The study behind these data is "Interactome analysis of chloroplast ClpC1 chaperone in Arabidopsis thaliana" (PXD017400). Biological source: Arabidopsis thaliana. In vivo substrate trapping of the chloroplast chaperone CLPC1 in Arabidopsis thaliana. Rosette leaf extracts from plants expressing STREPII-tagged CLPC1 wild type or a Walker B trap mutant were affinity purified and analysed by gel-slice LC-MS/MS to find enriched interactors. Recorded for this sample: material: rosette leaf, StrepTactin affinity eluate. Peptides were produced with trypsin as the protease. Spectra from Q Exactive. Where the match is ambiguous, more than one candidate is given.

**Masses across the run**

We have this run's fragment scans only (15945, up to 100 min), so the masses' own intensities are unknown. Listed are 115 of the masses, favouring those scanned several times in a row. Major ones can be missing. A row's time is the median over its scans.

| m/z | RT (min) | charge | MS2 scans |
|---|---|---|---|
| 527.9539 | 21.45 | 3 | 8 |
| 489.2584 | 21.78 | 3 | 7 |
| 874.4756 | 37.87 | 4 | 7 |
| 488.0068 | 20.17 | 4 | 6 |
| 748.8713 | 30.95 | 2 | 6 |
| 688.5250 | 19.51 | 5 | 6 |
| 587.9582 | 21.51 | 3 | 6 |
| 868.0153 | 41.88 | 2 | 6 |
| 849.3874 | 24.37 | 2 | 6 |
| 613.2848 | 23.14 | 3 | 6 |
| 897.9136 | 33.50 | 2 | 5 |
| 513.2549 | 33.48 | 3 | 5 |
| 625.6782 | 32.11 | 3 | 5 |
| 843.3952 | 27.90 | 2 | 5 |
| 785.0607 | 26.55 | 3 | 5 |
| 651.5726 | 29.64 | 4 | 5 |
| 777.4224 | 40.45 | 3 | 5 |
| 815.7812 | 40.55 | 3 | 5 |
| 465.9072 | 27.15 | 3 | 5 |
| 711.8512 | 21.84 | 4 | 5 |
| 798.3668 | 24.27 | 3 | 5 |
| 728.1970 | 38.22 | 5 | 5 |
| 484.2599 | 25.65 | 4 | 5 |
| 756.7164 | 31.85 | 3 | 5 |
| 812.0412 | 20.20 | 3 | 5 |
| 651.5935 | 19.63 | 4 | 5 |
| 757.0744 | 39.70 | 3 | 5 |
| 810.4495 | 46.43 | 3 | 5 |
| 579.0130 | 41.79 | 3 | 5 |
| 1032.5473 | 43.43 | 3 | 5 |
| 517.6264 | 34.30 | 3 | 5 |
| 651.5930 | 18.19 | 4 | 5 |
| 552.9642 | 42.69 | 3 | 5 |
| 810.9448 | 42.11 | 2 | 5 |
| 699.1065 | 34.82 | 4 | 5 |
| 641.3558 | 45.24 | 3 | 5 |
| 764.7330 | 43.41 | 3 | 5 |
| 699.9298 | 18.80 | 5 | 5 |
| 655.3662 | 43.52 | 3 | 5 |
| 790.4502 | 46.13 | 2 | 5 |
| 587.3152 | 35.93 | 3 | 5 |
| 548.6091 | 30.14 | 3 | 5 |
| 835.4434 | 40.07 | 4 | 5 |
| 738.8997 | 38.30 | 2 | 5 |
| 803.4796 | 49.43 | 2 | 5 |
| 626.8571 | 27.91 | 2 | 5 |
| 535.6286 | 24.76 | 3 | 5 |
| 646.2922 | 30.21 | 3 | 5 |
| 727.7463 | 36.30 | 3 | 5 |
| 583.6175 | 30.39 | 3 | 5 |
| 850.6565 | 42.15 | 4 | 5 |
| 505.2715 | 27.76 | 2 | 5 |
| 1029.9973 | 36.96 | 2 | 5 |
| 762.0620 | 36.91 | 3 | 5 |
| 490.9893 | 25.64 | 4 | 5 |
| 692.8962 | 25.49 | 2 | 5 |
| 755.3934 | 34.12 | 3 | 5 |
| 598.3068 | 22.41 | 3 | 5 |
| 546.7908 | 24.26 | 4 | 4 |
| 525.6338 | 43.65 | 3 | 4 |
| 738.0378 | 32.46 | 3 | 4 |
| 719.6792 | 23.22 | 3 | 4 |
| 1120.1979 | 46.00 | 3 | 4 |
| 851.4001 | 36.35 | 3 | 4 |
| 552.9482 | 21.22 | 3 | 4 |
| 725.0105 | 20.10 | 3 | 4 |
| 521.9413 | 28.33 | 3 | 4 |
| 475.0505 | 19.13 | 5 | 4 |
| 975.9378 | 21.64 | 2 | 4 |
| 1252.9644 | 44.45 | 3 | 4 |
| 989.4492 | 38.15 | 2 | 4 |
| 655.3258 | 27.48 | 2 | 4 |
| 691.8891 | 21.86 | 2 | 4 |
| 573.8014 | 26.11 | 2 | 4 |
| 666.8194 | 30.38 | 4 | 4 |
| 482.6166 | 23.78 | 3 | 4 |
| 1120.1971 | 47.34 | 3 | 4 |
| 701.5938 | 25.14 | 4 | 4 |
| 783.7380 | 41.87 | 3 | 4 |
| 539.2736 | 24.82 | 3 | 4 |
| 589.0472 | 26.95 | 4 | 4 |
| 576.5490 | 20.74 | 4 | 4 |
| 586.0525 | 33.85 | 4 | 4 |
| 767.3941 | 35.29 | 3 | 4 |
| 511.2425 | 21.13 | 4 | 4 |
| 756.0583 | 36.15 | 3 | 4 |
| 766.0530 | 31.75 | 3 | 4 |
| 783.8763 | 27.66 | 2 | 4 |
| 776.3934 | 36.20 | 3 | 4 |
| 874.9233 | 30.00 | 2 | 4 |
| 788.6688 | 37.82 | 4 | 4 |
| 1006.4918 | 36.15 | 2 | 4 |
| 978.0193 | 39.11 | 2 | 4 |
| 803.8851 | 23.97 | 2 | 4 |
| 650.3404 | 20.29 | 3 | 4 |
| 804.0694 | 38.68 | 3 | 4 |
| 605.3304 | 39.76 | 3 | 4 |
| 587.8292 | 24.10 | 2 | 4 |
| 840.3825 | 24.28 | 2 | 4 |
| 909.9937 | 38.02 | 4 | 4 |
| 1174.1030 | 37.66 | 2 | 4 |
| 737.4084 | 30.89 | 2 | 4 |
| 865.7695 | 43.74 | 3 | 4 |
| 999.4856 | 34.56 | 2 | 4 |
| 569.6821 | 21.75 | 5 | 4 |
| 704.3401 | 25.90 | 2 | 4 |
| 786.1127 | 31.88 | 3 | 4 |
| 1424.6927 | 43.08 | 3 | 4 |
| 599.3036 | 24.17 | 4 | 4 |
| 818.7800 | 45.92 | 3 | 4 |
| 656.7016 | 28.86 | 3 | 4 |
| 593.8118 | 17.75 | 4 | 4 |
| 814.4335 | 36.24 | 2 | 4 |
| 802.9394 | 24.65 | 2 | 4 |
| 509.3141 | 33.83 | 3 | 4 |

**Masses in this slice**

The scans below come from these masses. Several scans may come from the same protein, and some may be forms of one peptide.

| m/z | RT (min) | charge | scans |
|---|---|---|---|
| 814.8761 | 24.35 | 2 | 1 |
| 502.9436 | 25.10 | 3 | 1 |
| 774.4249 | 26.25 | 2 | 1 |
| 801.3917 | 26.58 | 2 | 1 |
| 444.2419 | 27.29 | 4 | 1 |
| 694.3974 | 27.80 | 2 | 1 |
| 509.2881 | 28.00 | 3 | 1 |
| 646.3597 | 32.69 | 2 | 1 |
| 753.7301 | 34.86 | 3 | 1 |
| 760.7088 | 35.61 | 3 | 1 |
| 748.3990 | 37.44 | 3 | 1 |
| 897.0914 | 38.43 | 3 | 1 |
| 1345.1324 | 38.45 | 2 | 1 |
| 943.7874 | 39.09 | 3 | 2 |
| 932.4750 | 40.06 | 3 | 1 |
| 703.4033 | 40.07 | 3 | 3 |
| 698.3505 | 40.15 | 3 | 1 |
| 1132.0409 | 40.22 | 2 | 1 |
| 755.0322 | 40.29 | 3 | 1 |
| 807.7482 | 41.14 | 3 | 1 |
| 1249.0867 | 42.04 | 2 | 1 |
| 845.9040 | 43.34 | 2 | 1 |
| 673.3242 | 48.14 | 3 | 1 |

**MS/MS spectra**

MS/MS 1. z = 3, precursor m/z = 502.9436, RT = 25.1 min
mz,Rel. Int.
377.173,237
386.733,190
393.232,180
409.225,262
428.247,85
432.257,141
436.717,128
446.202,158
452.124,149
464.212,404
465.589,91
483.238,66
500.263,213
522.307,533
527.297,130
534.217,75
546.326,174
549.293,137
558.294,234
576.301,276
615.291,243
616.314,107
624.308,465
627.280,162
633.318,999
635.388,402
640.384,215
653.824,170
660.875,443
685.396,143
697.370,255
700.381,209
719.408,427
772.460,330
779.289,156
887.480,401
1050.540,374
Call: LKNTYDHLLFSR - secure
Annotation: [(386.733, "y6++"), (409.225, "y3"), (436.717, "b7++"), (522.307, "y4"), (576.301, "y9++"), (624.308, "y10-H2O++"), (633.318, "y10++"), (635.388, "y5"), (697.370, "y11++"), (772.460, "y6"), (887.480, "y7"), (1050.540, "y8")]

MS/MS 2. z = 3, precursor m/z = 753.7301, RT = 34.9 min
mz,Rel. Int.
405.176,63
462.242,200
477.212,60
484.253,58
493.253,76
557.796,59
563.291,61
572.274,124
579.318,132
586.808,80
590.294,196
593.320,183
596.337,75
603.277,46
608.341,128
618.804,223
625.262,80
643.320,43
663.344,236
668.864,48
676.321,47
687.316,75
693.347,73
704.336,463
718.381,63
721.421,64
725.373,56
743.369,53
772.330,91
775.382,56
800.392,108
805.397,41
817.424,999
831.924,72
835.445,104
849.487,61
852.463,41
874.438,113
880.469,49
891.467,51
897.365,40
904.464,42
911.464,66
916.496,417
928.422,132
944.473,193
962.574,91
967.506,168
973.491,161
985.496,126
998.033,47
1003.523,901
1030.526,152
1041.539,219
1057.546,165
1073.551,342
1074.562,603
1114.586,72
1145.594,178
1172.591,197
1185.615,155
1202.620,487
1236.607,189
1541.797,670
Call: ISLM[Oxidation]EKPELGAASVLNQWEK - secure
Annotation: [(462.242, "y3"), (493.253, "y8-H2O++"), (557.796, "b10++"), (572.274, "b5-H2O"), (590.294, "b5"), (593.320, "b11++"), (663.344, "b13-H2O++"), (687.316, "y5-NH3"), (704.336, "y5"), (718.381, "b6"), (800.392, "y6-NH3"), (817.424, "y6"), (835.445, "b16++"), (891.467, "y16-NH3++"), (916.496, "y7"), (944.473, "b8"), (973.491, "y17++"), (985.496, "y8-H2O"), (1003.523, "y8"), (1057.546, "b9"), (1073.551, "y19++"), (1074.562, "y9"), (1114.586, "b10"), (1145.594, "y10"), (1185.615, "b11"), (1202.620, "y11"), (1541.797, "y14")]

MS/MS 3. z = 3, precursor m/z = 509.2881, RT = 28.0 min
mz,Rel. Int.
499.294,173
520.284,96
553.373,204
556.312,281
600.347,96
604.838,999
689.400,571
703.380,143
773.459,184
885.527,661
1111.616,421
Call: GLFPPEPVPYKGPK - probable
Annotation: [(556.312, "y10++"), (604.838, "y11++"), (689.400, "y6"), (885.527, "y8"), (1111.616, "y10")]

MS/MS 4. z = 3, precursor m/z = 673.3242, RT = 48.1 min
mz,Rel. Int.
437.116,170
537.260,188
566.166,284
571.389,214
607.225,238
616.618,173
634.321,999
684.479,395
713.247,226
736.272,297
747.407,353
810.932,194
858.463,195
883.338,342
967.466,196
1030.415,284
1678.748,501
Call: GIPDAEEFFLQLPENFK with an aluminium ion in place of three protons (+23.958 Da) (unlocalised) - uncertain
Annotation: [(537.260, "y4"), (566.166, "internal PD[Cation:Al]AEE"), (607.225, "b6"), (616.618, "y15+++"), (634.321, "y5"), (736.272, "b7"), (747.407, "y6"), (883.338, "b8"), (1030.415, "b9")]

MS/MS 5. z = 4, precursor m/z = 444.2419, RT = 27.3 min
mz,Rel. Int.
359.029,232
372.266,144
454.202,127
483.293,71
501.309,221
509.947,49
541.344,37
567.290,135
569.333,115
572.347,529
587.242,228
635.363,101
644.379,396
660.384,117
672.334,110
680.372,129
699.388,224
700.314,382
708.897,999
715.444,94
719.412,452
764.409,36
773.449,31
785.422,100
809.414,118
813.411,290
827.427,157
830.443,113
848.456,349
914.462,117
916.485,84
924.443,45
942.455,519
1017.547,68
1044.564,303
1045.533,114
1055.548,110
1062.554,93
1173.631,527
Call: IDEEGRIIEFAEKPK - secure
Annotation: [(372.266, "y3"), (483.293, "y4-H2O"), (501.309, "y4"), (572.347, "y5"), (635.363, "y11-H2O++"), (644.379, "y11++"), (672.334, "a6"), (700.314, "b6"), (708.897, "y12++"), (719.412, "y6"), (764.409, "y13-H2O++"), (785.422, "a7"), (813.411, "b7"), (830.443, "y7-H2O"), (848.456, "y7"), (1055.548, "b9")]

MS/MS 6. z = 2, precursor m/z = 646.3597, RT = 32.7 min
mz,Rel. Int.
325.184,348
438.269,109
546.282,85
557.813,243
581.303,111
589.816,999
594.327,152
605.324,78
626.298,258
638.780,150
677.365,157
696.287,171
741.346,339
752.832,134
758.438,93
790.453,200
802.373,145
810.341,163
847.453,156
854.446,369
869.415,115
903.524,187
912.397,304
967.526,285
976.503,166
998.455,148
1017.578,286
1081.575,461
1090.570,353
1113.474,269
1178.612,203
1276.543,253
Call: IPNLLM[Oxidation]NAYVK - secure
Annotation: [(325.184, "b3"), (438.269, "b4"), (557.813, "y10-CH4SO++"), (581.303, "y10-NH3++"), (589.816, "y10++"), (594.327, "y5"), (677.365, "y6-CH4SO"), (741.346, "y6"), (854.446, "y7"), (903.524, "y8-CH4SO"), (967.526, "y8"), (1081.575, "y9"), (1178.612, "y10")]

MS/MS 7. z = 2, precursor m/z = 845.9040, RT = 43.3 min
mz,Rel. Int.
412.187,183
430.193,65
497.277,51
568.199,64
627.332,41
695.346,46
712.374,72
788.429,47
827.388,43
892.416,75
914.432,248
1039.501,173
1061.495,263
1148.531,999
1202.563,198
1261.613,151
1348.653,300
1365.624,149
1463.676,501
Call: NLDSISFSDW[Dioxidation]FLSK - probable
Annotation: [(412.187, "b4-H2O"), (430.193, "b4"), (695.346, "y5-NH3"), (712.374, "y5"), (827.388, "y6"), (914.432, "y7"), (1061.495, "y8"), (1148.531, "y9"), (1261.613, "y10"), (1348.653, "y11"), (1463.676, "y12")]

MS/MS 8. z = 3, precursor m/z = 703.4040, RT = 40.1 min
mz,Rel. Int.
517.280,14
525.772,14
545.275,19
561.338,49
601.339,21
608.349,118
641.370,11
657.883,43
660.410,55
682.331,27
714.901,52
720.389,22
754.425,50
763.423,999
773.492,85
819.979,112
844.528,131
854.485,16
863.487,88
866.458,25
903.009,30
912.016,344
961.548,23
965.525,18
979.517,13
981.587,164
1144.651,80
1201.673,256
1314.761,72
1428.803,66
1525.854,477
Call: SVVPSIPNLGYHALVSSLVR - secure
Annotation: [(545.275, "internal PNLGY"), (561.338, "y5"), (601.339, "y11++"), (608.349, "y17+++"), (641.370, "y18+++"), (657.883, "y12++"), (660.410, "y6"), (682.331, "internal PNLGYH"), (714.901, "y13++"), (754.425, "y14-H2O++"), (763.423, "y14++"), (773.492, "y7"), (819.979, "y15++"), (844.528, "y8"), (854.485, "y16-H2O++"), (863.487, "y16++"), (903.009, "y17-H2O++"), (912.016, "y17++"), (961.548, "y18++"), (981.587, "y9"), (1144.651, "y10"), (1201.673, "y11"), (1314.761, "y12"), (1428.803, "y13"), (1525.854, "y14")]

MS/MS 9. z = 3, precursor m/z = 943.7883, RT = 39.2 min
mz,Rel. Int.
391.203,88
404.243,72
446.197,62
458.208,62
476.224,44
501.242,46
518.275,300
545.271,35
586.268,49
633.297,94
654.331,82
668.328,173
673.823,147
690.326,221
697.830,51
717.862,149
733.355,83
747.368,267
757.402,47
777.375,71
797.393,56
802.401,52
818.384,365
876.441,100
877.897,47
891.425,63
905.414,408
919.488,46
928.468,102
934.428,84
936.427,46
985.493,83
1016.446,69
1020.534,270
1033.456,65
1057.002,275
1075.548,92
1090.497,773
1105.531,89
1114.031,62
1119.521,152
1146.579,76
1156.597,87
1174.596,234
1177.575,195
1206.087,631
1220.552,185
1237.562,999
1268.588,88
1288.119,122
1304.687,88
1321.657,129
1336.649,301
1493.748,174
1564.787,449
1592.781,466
Call: TGPYGQIFRPDNFVFGQSGAGN[Deamidated]NWAK - probable
Annotation: [(458.208, "b5-H2O"), (501.242, "y4-NH3"), (518.275, "y4"), (586.268, "b6-H2O"), (633.297, "y5"), (673.823, "b12++"), (690.326, "y6"), (733.355, "y14-H2O++"), (747.368, "b13++"), (818.384, "y8"), (905.414, "y9"), (1016.446, "y10-NH3"), (1020.534, "b9"), (1057.002, "y19++"), (1090.497, "y11"), (1177.575, "y21++"), (1206.087, "y22++"), (1220.552, "y12-NH3"), (1237.562, "y12"), (1336.649, "y13"), (1592.781, "b14")]

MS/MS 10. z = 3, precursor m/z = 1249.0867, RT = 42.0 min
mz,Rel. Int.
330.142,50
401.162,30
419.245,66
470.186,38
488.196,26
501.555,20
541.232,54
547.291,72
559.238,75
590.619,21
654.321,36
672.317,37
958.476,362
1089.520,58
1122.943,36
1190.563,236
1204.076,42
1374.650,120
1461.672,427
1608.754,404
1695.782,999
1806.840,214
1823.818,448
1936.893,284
Call: no confident match

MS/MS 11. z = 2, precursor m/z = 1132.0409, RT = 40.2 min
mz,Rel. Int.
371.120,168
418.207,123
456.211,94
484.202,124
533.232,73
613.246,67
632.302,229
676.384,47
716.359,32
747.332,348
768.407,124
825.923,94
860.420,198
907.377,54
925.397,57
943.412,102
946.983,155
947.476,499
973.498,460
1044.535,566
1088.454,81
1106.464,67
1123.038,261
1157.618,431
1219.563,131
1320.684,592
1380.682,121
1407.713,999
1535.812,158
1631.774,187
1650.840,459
Call: [Gln->pyro-Glu]-QSGDLEDKSYLALIDVDENR - secure
Annotation: [(371.120, "b4"), (418.207, "y3"), (456.211, "a5"), (484.202, "b5"), (533.232, "y4"), (613.246, "b6"), (632.302, "y5"), (747.332, "y6"), (768.407, "y13++"), (825.923, "y14++"), (860.420, "y7"), (925.397, "b9-H2O"), (943.412, "b9"), (946.983, "y16++"), (973.498, "y8"), (1044.535, "y9"), (1088.454, "b10-H2O"), (1106.464, "b10"), (1123.038, "prec-H2O++"), (1157.618, "y10"), (1219.563, "b11"), (1320.684, "y11"), (1407.713, "y12"), (1535.812, "y13"), (1631.774, "b15"), (1650.840, "y14")]

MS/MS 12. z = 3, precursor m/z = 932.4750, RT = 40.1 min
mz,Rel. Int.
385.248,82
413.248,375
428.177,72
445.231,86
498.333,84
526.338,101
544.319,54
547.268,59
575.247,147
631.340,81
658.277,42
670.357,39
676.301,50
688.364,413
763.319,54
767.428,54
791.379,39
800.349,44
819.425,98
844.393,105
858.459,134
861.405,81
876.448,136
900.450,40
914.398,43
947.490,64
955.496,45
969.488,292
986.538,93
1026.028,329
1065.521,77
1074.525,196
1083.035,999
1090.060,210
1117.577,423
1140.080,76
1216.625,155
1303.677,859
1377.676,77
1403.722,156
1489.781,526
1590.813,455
Call: not identified

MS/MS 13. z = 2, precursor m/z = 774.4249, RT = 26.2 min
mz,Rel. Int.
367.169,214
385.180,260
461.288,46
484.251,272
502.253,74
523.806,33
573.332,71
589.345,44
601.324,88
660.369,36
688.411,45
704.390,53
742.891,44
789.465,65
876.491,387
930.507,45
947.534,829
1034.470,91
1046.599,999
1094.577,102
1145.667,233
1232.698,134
Call: no peptide assigned

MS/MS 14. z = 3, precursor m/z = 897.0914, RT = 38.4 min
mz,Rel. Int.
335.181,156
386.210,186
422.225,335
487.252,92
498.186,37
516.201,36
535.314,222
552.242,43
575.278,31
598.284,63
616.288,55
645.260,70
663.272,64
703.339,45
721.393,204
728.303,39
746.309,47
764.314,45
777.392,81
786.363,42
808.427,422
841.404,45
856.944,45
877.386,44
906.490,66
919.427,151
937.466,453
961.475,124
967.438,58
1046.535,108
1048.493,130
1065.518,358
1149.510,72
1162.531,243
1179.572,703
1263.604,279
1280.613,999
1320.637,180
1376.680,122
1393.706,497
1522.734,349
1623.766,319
Call: SAQVTESTDFTELTNQESWLSSTK - secure
Annotation: [(386.210, "b4"), (422.225, "y4"), (487.252, "b5"), (535.314, "y5"), (598.284, "b6-H2O"), (616.288, "b6"), (703.339, "b7"), (721.393, "y6"), (786.363, "b8-H2O"), (808.427, "y7"), (937.466, "y8"), (1048.493, "y9-NH3"), (1065.518, "y9"), (1149.510, "b11-H2O"), (1162.531, "y10-NH3"), (1179.572, "y10"), (1263.604, "y11-NH3"), (1280.613, "y11"), (1376.680, "y12-NH3"), (1393.706, "y12"), (1522.734, "y13"), (1623.766, "y14")]

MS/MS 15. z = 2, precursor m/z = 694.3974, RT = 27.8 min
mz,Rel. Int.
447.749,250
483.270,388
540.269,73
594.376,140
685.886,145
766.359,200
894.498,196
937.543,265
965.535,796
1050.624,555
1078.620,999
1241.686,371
Call: RPIVQWNAIYK - secure
Annotation: [(447.749, "b7++"), (483.270, "b8++"), (594.376, "b5"), (685.886, "prec-NH3++"), (894.498, "b7"), (937.543, "a8"), (965.535, "b8"), (1050.624, "a9"), (1078.620, "b9"), (1241.686, "b10")]

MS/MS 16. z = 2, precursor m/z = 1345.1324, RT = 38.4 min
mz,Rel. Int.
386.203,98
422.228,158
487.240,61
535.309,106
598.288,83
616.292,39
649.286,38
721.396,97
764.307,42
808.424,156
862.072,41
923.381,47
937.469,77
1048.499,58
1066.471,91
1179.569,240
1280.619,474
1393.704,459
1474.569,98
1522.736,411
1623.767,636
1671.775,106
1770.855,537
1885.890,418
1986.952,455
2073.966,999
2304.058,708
Same neutral mass as scan 14, in a different charge state and at about the same time. The peaks in common include scan 14's y6, y7, y8, y10, y11, y12, y13 and y14.
Call: SAQVTESTDFTELTNQESWLSSTK - secure
Annotation: [(386.203, "b4"), (422.228, "y4"), (535.309, "y5"), (598.288, "b6-H2O"), (616.292, "b6"), (721.396, "y6"), (808.424, "y7"), (937.469, "y8"), (1048.499, "y9-NH3"), (1066.471, "b10"), (1179.569, "y10"), (1280.619, "y11"), (1393.704, "y12"), (1522.736, "y13"), (1623.767, "y14"), (1770.855, "y15"), (1885.890, "y16"), (1986.952, "y17"), (2073.966, "y18"), (2304.058, "y20")]

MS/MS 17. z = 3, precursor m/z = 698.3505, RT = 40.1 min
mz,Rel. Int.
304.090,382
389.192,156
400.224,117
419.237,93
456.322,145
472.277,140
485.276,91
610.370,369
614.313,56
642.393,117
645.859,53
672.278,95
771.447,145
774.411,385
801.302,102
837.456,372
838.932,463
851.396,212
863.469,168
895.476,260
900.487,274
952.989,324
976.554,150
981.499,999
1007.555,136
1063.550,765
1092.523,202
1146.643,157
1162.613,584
Call: MGDIEGAEKVYEEWLPVK - secure
Annotation: [(456.322, "y4"), (645.859, "y10++"), (771.447, "y6"), (774.411, "y13++"), (838.932, "y14++"), (895.476, "y15++"), (900.487, "y7"), (952.989, "y16++"), (981.499, "y17++"), (1063.550, "y8"), (1162.613, "y9")]

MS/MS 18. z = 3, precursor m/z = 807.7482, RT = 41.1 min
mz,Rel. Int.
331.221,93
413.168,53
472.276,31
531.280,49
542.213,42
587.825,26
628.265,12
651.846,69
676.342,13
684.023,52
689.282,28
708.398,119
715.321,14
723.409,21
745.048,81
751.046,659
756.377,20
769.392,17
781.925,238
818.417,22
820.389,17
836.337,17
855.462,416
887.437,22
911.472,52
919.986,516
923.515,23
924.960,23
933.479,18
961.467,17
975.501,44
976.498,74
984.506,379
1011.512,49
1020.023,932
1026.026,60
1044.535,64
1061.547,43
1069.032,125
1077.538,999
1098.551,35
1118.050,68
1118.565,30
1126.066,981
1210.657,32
Call: GIPDAEEFFLQLPENFKDRR - secure
Annotation: [(331.221, "y2"), (413.168, "internal PDAE"), (531.280, "y8++"), (542.213, "internal PDAEE"), (587.825, "y9++"), (651.846, "y10++"), (689.282, "internal PDAEEF"), (708.398, "y11++"), (751.046, "y18+++"), (781.925, "y12++"), (855.462, "y13++"), (911.472, "y14-NH3++"), (919.986, "y14++"), (975.501, "y15-H2O++"), (984.506, "y15++"), (1011.512, "y16-NH3++"), (1020.023, "y16++"), (1044.535, "y8-NH3"), (1061.547, "y8"), (1069.032, "y17-NH3++"), (1077.538, "y17++"), (1126.066, "y18++")]

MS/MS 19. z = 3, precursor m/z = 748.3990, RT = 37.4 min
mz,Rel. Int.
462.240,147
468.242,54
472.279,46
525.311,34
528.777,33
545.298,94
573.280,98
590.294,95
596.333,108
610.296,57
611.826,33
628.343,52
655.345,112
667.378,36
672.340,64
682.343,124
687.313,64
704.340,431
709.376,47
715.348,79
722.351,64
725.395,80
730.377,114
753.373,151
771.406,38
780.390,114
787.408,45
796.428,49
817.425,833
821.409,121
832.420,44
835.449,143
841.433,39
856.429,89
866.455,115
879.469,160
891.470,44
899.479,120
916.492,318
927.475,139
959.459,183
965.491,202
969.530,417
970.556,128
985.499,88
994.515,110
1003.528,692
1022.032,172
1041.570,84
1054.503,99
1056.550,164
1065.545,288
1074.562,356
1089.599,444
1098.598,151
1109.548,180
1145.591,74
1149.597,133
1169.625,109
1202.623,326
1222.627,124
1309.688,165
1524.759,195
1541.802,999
Relative to scan 2, the neutral mass is about 15.99 Da lighter. Recurring here: scan 2's y5, y6, y7, y8, y9, y10, y11 and y14. Shifted by that mass, divided by the ion's charge: that scan's b9 to 1041.570, b10 to 1098.598, b11 to 1169.625, y17++ to 965.491, y19++ to 1065.545.
Call: ISLMEKPELGAASVLNQWEK - secure
Annotation: [(462.240, "y3"), (528.777, "y9-H2O++"), (590.294, "y4"), (611.826, "b12-H2O++"), (655.345, "b13-H2O++"), (687.313, "y5-NH3"), (704.340, "y5"), (771.406, "y14++"), (817.425, "y6"), (835.449, "y15++"), (891.470, "b17++"), (899.479, "y7-NH3"), (916.492, "y7"), (965.491, "y17++"), (985.499, "y8-H2O"), (1003.528, "y8"), (1022.032, "y18++"), (1041.570, "b9"), (1056.550, "y9-H2O"), (1065.545, "y19++"), (1074.562, "y9"), (1098.598, "b10"), (1145.591, "y10"), (1169.625, "b11"), (1202.623, "y11"), (1309.688, "b13-H2O"), (1524.759, "y14-NH3"), (1541.802, "y14")]

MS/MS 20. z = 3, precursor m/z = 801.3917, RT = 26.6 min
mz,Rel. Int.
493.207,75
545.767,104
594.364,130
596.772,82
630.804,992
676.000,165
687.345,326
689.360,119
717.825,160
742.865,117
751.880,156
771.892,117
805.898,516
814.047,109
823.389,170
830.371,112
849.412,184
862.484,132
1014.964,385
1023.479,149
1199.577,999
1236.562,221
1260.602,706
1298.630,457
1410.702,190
Call: LFISEDSPSQVGSESQDHLQAK - probable
Annotation: [(687.345, "b6-H2O"), (805.898, "y15++"), (849.412, "y16++"), (1014.964, "y19++"), (1199.577, "y11"), (1260.602, "b12"), (1298.630, "y12")]

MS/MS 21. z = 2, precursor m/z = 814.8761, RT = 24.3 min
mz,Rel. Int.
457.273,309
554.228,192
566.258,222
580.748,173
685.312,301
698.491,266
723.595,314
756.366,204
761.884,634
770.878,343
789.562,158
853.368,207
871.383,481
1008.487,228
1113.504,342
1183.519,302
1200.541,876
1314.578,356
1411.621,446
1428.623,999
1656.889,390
Call: TVNNSEIDAHETDAL - secure
Annotation: [(685.312, "y6"), (853.368, "y8-H2O"), (871.383, "y8"), (1113.504, "y10"), (1200.541, "y11"), (1314.578, "y12"), (1428.623, "y13")]

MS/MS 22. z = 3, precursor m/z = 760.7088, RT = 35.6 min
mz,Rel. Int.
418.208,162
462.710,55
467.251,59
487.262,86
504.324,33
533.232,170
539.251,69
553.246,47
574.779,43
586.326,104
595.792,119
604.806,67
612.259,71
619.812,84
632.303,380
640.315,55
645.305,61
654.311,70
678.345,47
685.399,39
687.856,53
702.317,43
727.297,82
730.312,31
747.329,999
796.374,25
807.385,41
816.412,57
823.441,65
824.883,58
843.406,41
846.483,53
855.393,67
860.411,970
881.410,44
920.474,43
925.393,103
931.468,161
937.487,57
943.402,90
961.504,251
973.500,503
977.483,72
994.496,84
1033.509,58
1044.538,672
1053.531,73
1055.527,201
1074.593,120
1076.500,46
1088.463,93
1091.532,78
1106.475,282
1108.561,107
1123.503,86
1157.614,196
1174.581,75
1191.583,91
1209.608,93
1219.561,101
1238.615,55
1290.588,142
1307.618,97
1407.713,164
Against scan 11, the neutral mass is about 17.04 Da heavier. Recurring here: that scan's y4, y5, y6, y7, y8, y9, y10 and y12. Shifted by that mass: that scan's b10 to 1123.503.
Call: QSGDLEDKSYLALIDVDENR - probable
Annotation: [(418.208, "y3"), (533.232, "y4"), (553.246, "b10-H2O++"), (612.259, "b6-H2O"), (632.303, "y5"), (645.305, "b12-H2O++"), (654.311, "b12++"), (727.297, "b7-H2O"), (730.312, "y6-NH3"), (747.329, "y6"), (855.393, "b8-H2O"), (860.411, "y7"), (943.402, "b9-NH3"), (973.500, "y8"), (1044.538, "y9"), (1106.475, "b10-NH3"), (1123.503, "b10"), (1157.614, "y10"), (1219.561, "b11-NH3"), (1290.588, "b12-NH3"), (1307.618, "b12"), (1407.713, "y12")]

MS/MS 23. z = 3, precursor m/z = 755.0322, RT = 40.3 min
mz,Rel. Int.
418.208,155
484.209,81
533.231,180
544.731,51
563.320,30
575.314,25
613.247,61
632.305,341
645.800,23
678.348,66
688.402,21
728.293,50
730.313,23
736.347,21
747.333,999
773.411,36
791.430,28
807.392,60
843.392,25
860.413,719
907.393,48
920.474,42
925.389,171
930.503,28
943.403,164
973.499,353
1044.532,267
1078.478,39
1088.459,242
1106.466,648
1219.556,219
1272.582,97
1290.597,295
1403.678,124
Same neutral mass as scan 11, in a different charge state and at about the same time. The peaks in common include that scan's b11, y3, y4, y5, y6, y7, y8 and y9.
Call: [Gln->pyro-Glu]-QSGDLEDKSYLALIDVDENR - secure
Annotation: [(418.208, "y3"), (484.209, "b5"), (533.231, "y4"), (544.731, "b10-H2O++"), (613.247, "b6"), (632.305, "y5"), (645.800, "b12++"), (730.313, "y6-NH3"), (747.333, "y6"), (807.392, "b15-H2O++"), (843.392, "y7-NH3"), (860.413, "y7"), (925.389, "b9-H2O"), (943.403, "b9"), (973.499, "y8"), (1044.532, "y9"), (1078.478, "a10"), (1088.459, "b10-H2O"), (1106.466, "b10"), (1219.556, "b11"), (1272.582, "b12-H2O"), (1290.597, "b12"), (1403.678, "b13")]

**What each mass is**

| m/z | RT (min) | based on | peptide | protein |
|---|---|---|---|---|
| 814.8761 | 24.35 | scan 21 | TVNNSEIDAHETDAL | At1g02150 |
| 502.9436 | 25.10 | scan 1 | LKNTYDHLLFSR | PDS |
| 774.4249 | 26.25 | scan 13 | unlabelled | - |
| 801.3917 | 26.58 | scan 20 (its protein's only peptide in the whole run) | LFISEDSPSQVGSESQDHLQAK | At1g19860 (rests on one peptide) |
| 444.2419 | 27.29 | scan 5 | IDEEGRIIEFAEKPK | APS1 |
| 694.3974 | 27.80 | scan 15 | RPIVQWNAIYK | At1g02150 |
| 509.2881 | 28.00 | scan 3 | GLFPPEPVPYKGPK | ZDS1 |
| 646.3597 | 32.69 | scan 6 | IPNLLM[Oxidation]NAYVK | At1g02150 |
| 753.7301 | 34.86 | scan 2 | ISLM[Oxidation]EKPELGAASVLNQWEK | At1g02150 |
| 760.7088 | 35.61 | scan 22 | QSGDLEDKSYLALIDVDENR | At1g02150 |
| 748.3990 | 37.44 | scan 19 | ISLMEKPELGAASVLNQWEK | At1g02150 |
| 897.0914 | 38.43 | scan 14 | SAQVTESTDFTELTNQESWLSSTK | ACLA-3 |
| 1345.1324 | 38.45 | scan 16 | SAQVTESTDFTELTNQESWLSSTK | ACLA-3 |
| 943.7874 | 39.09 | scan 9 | TGPYGQIFRPDNFVFGQSGAGN[Deamidated]NWAK | TUBB6 |
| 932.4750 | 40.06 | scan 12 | unlabelled | - |
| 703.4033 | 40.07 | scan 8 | SVVPSIPNLGYHALVSSLVR | At1g02150 |
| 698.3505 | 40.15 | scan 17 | MGDIEGAEKVYEEWLPVK | At1g02150 |
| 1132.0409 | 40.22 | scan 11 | [Gln->pyro-Glu]-QSGDLEDKSYLALIDVDENR | At1g02150 |
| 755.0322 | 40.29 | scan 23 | [Gln->pyro-Glu]-QSGDLEDKSYLALIDVDENR | At1g02150 |
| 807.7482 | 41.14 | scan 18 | GIPDAEEFFLQLPENFKDRR | At1g02150 |
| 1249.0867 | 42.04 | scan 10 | unlabelled | - |
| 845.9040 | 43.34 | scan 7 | NLDSISFSDW[Dioxidation]FLSK | ZDS1 |
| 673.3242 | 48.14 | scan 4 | GIPDAEEFFLQLPENFK and an aluminium ion in place of three protons (+23.958 Da), position not fixed by the fragments (only a guess) | At1g02150, if the peptide is right |

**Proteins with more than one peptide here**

- Scans 2, 6, 8, 11, 15, 17, 18, 19, 21, 22 and 23: 8 peptides of Pentatricopeptide repeat-containing protein At1g02150 (At1g02150, Q8LPS6). These scans cover residues 61-71, 73-92, 151-170, 338-375, 382-392 and 482-516 of its 524 residues. Scan 4 may belong here too.
- Scans 3 and 7: 2 peptides of Zeta-carotene desaturase, chloroplastic/chromoplastic (ZDS1, Q38893). These scans cover residues 43-56 and 207-220 of its 558 residues.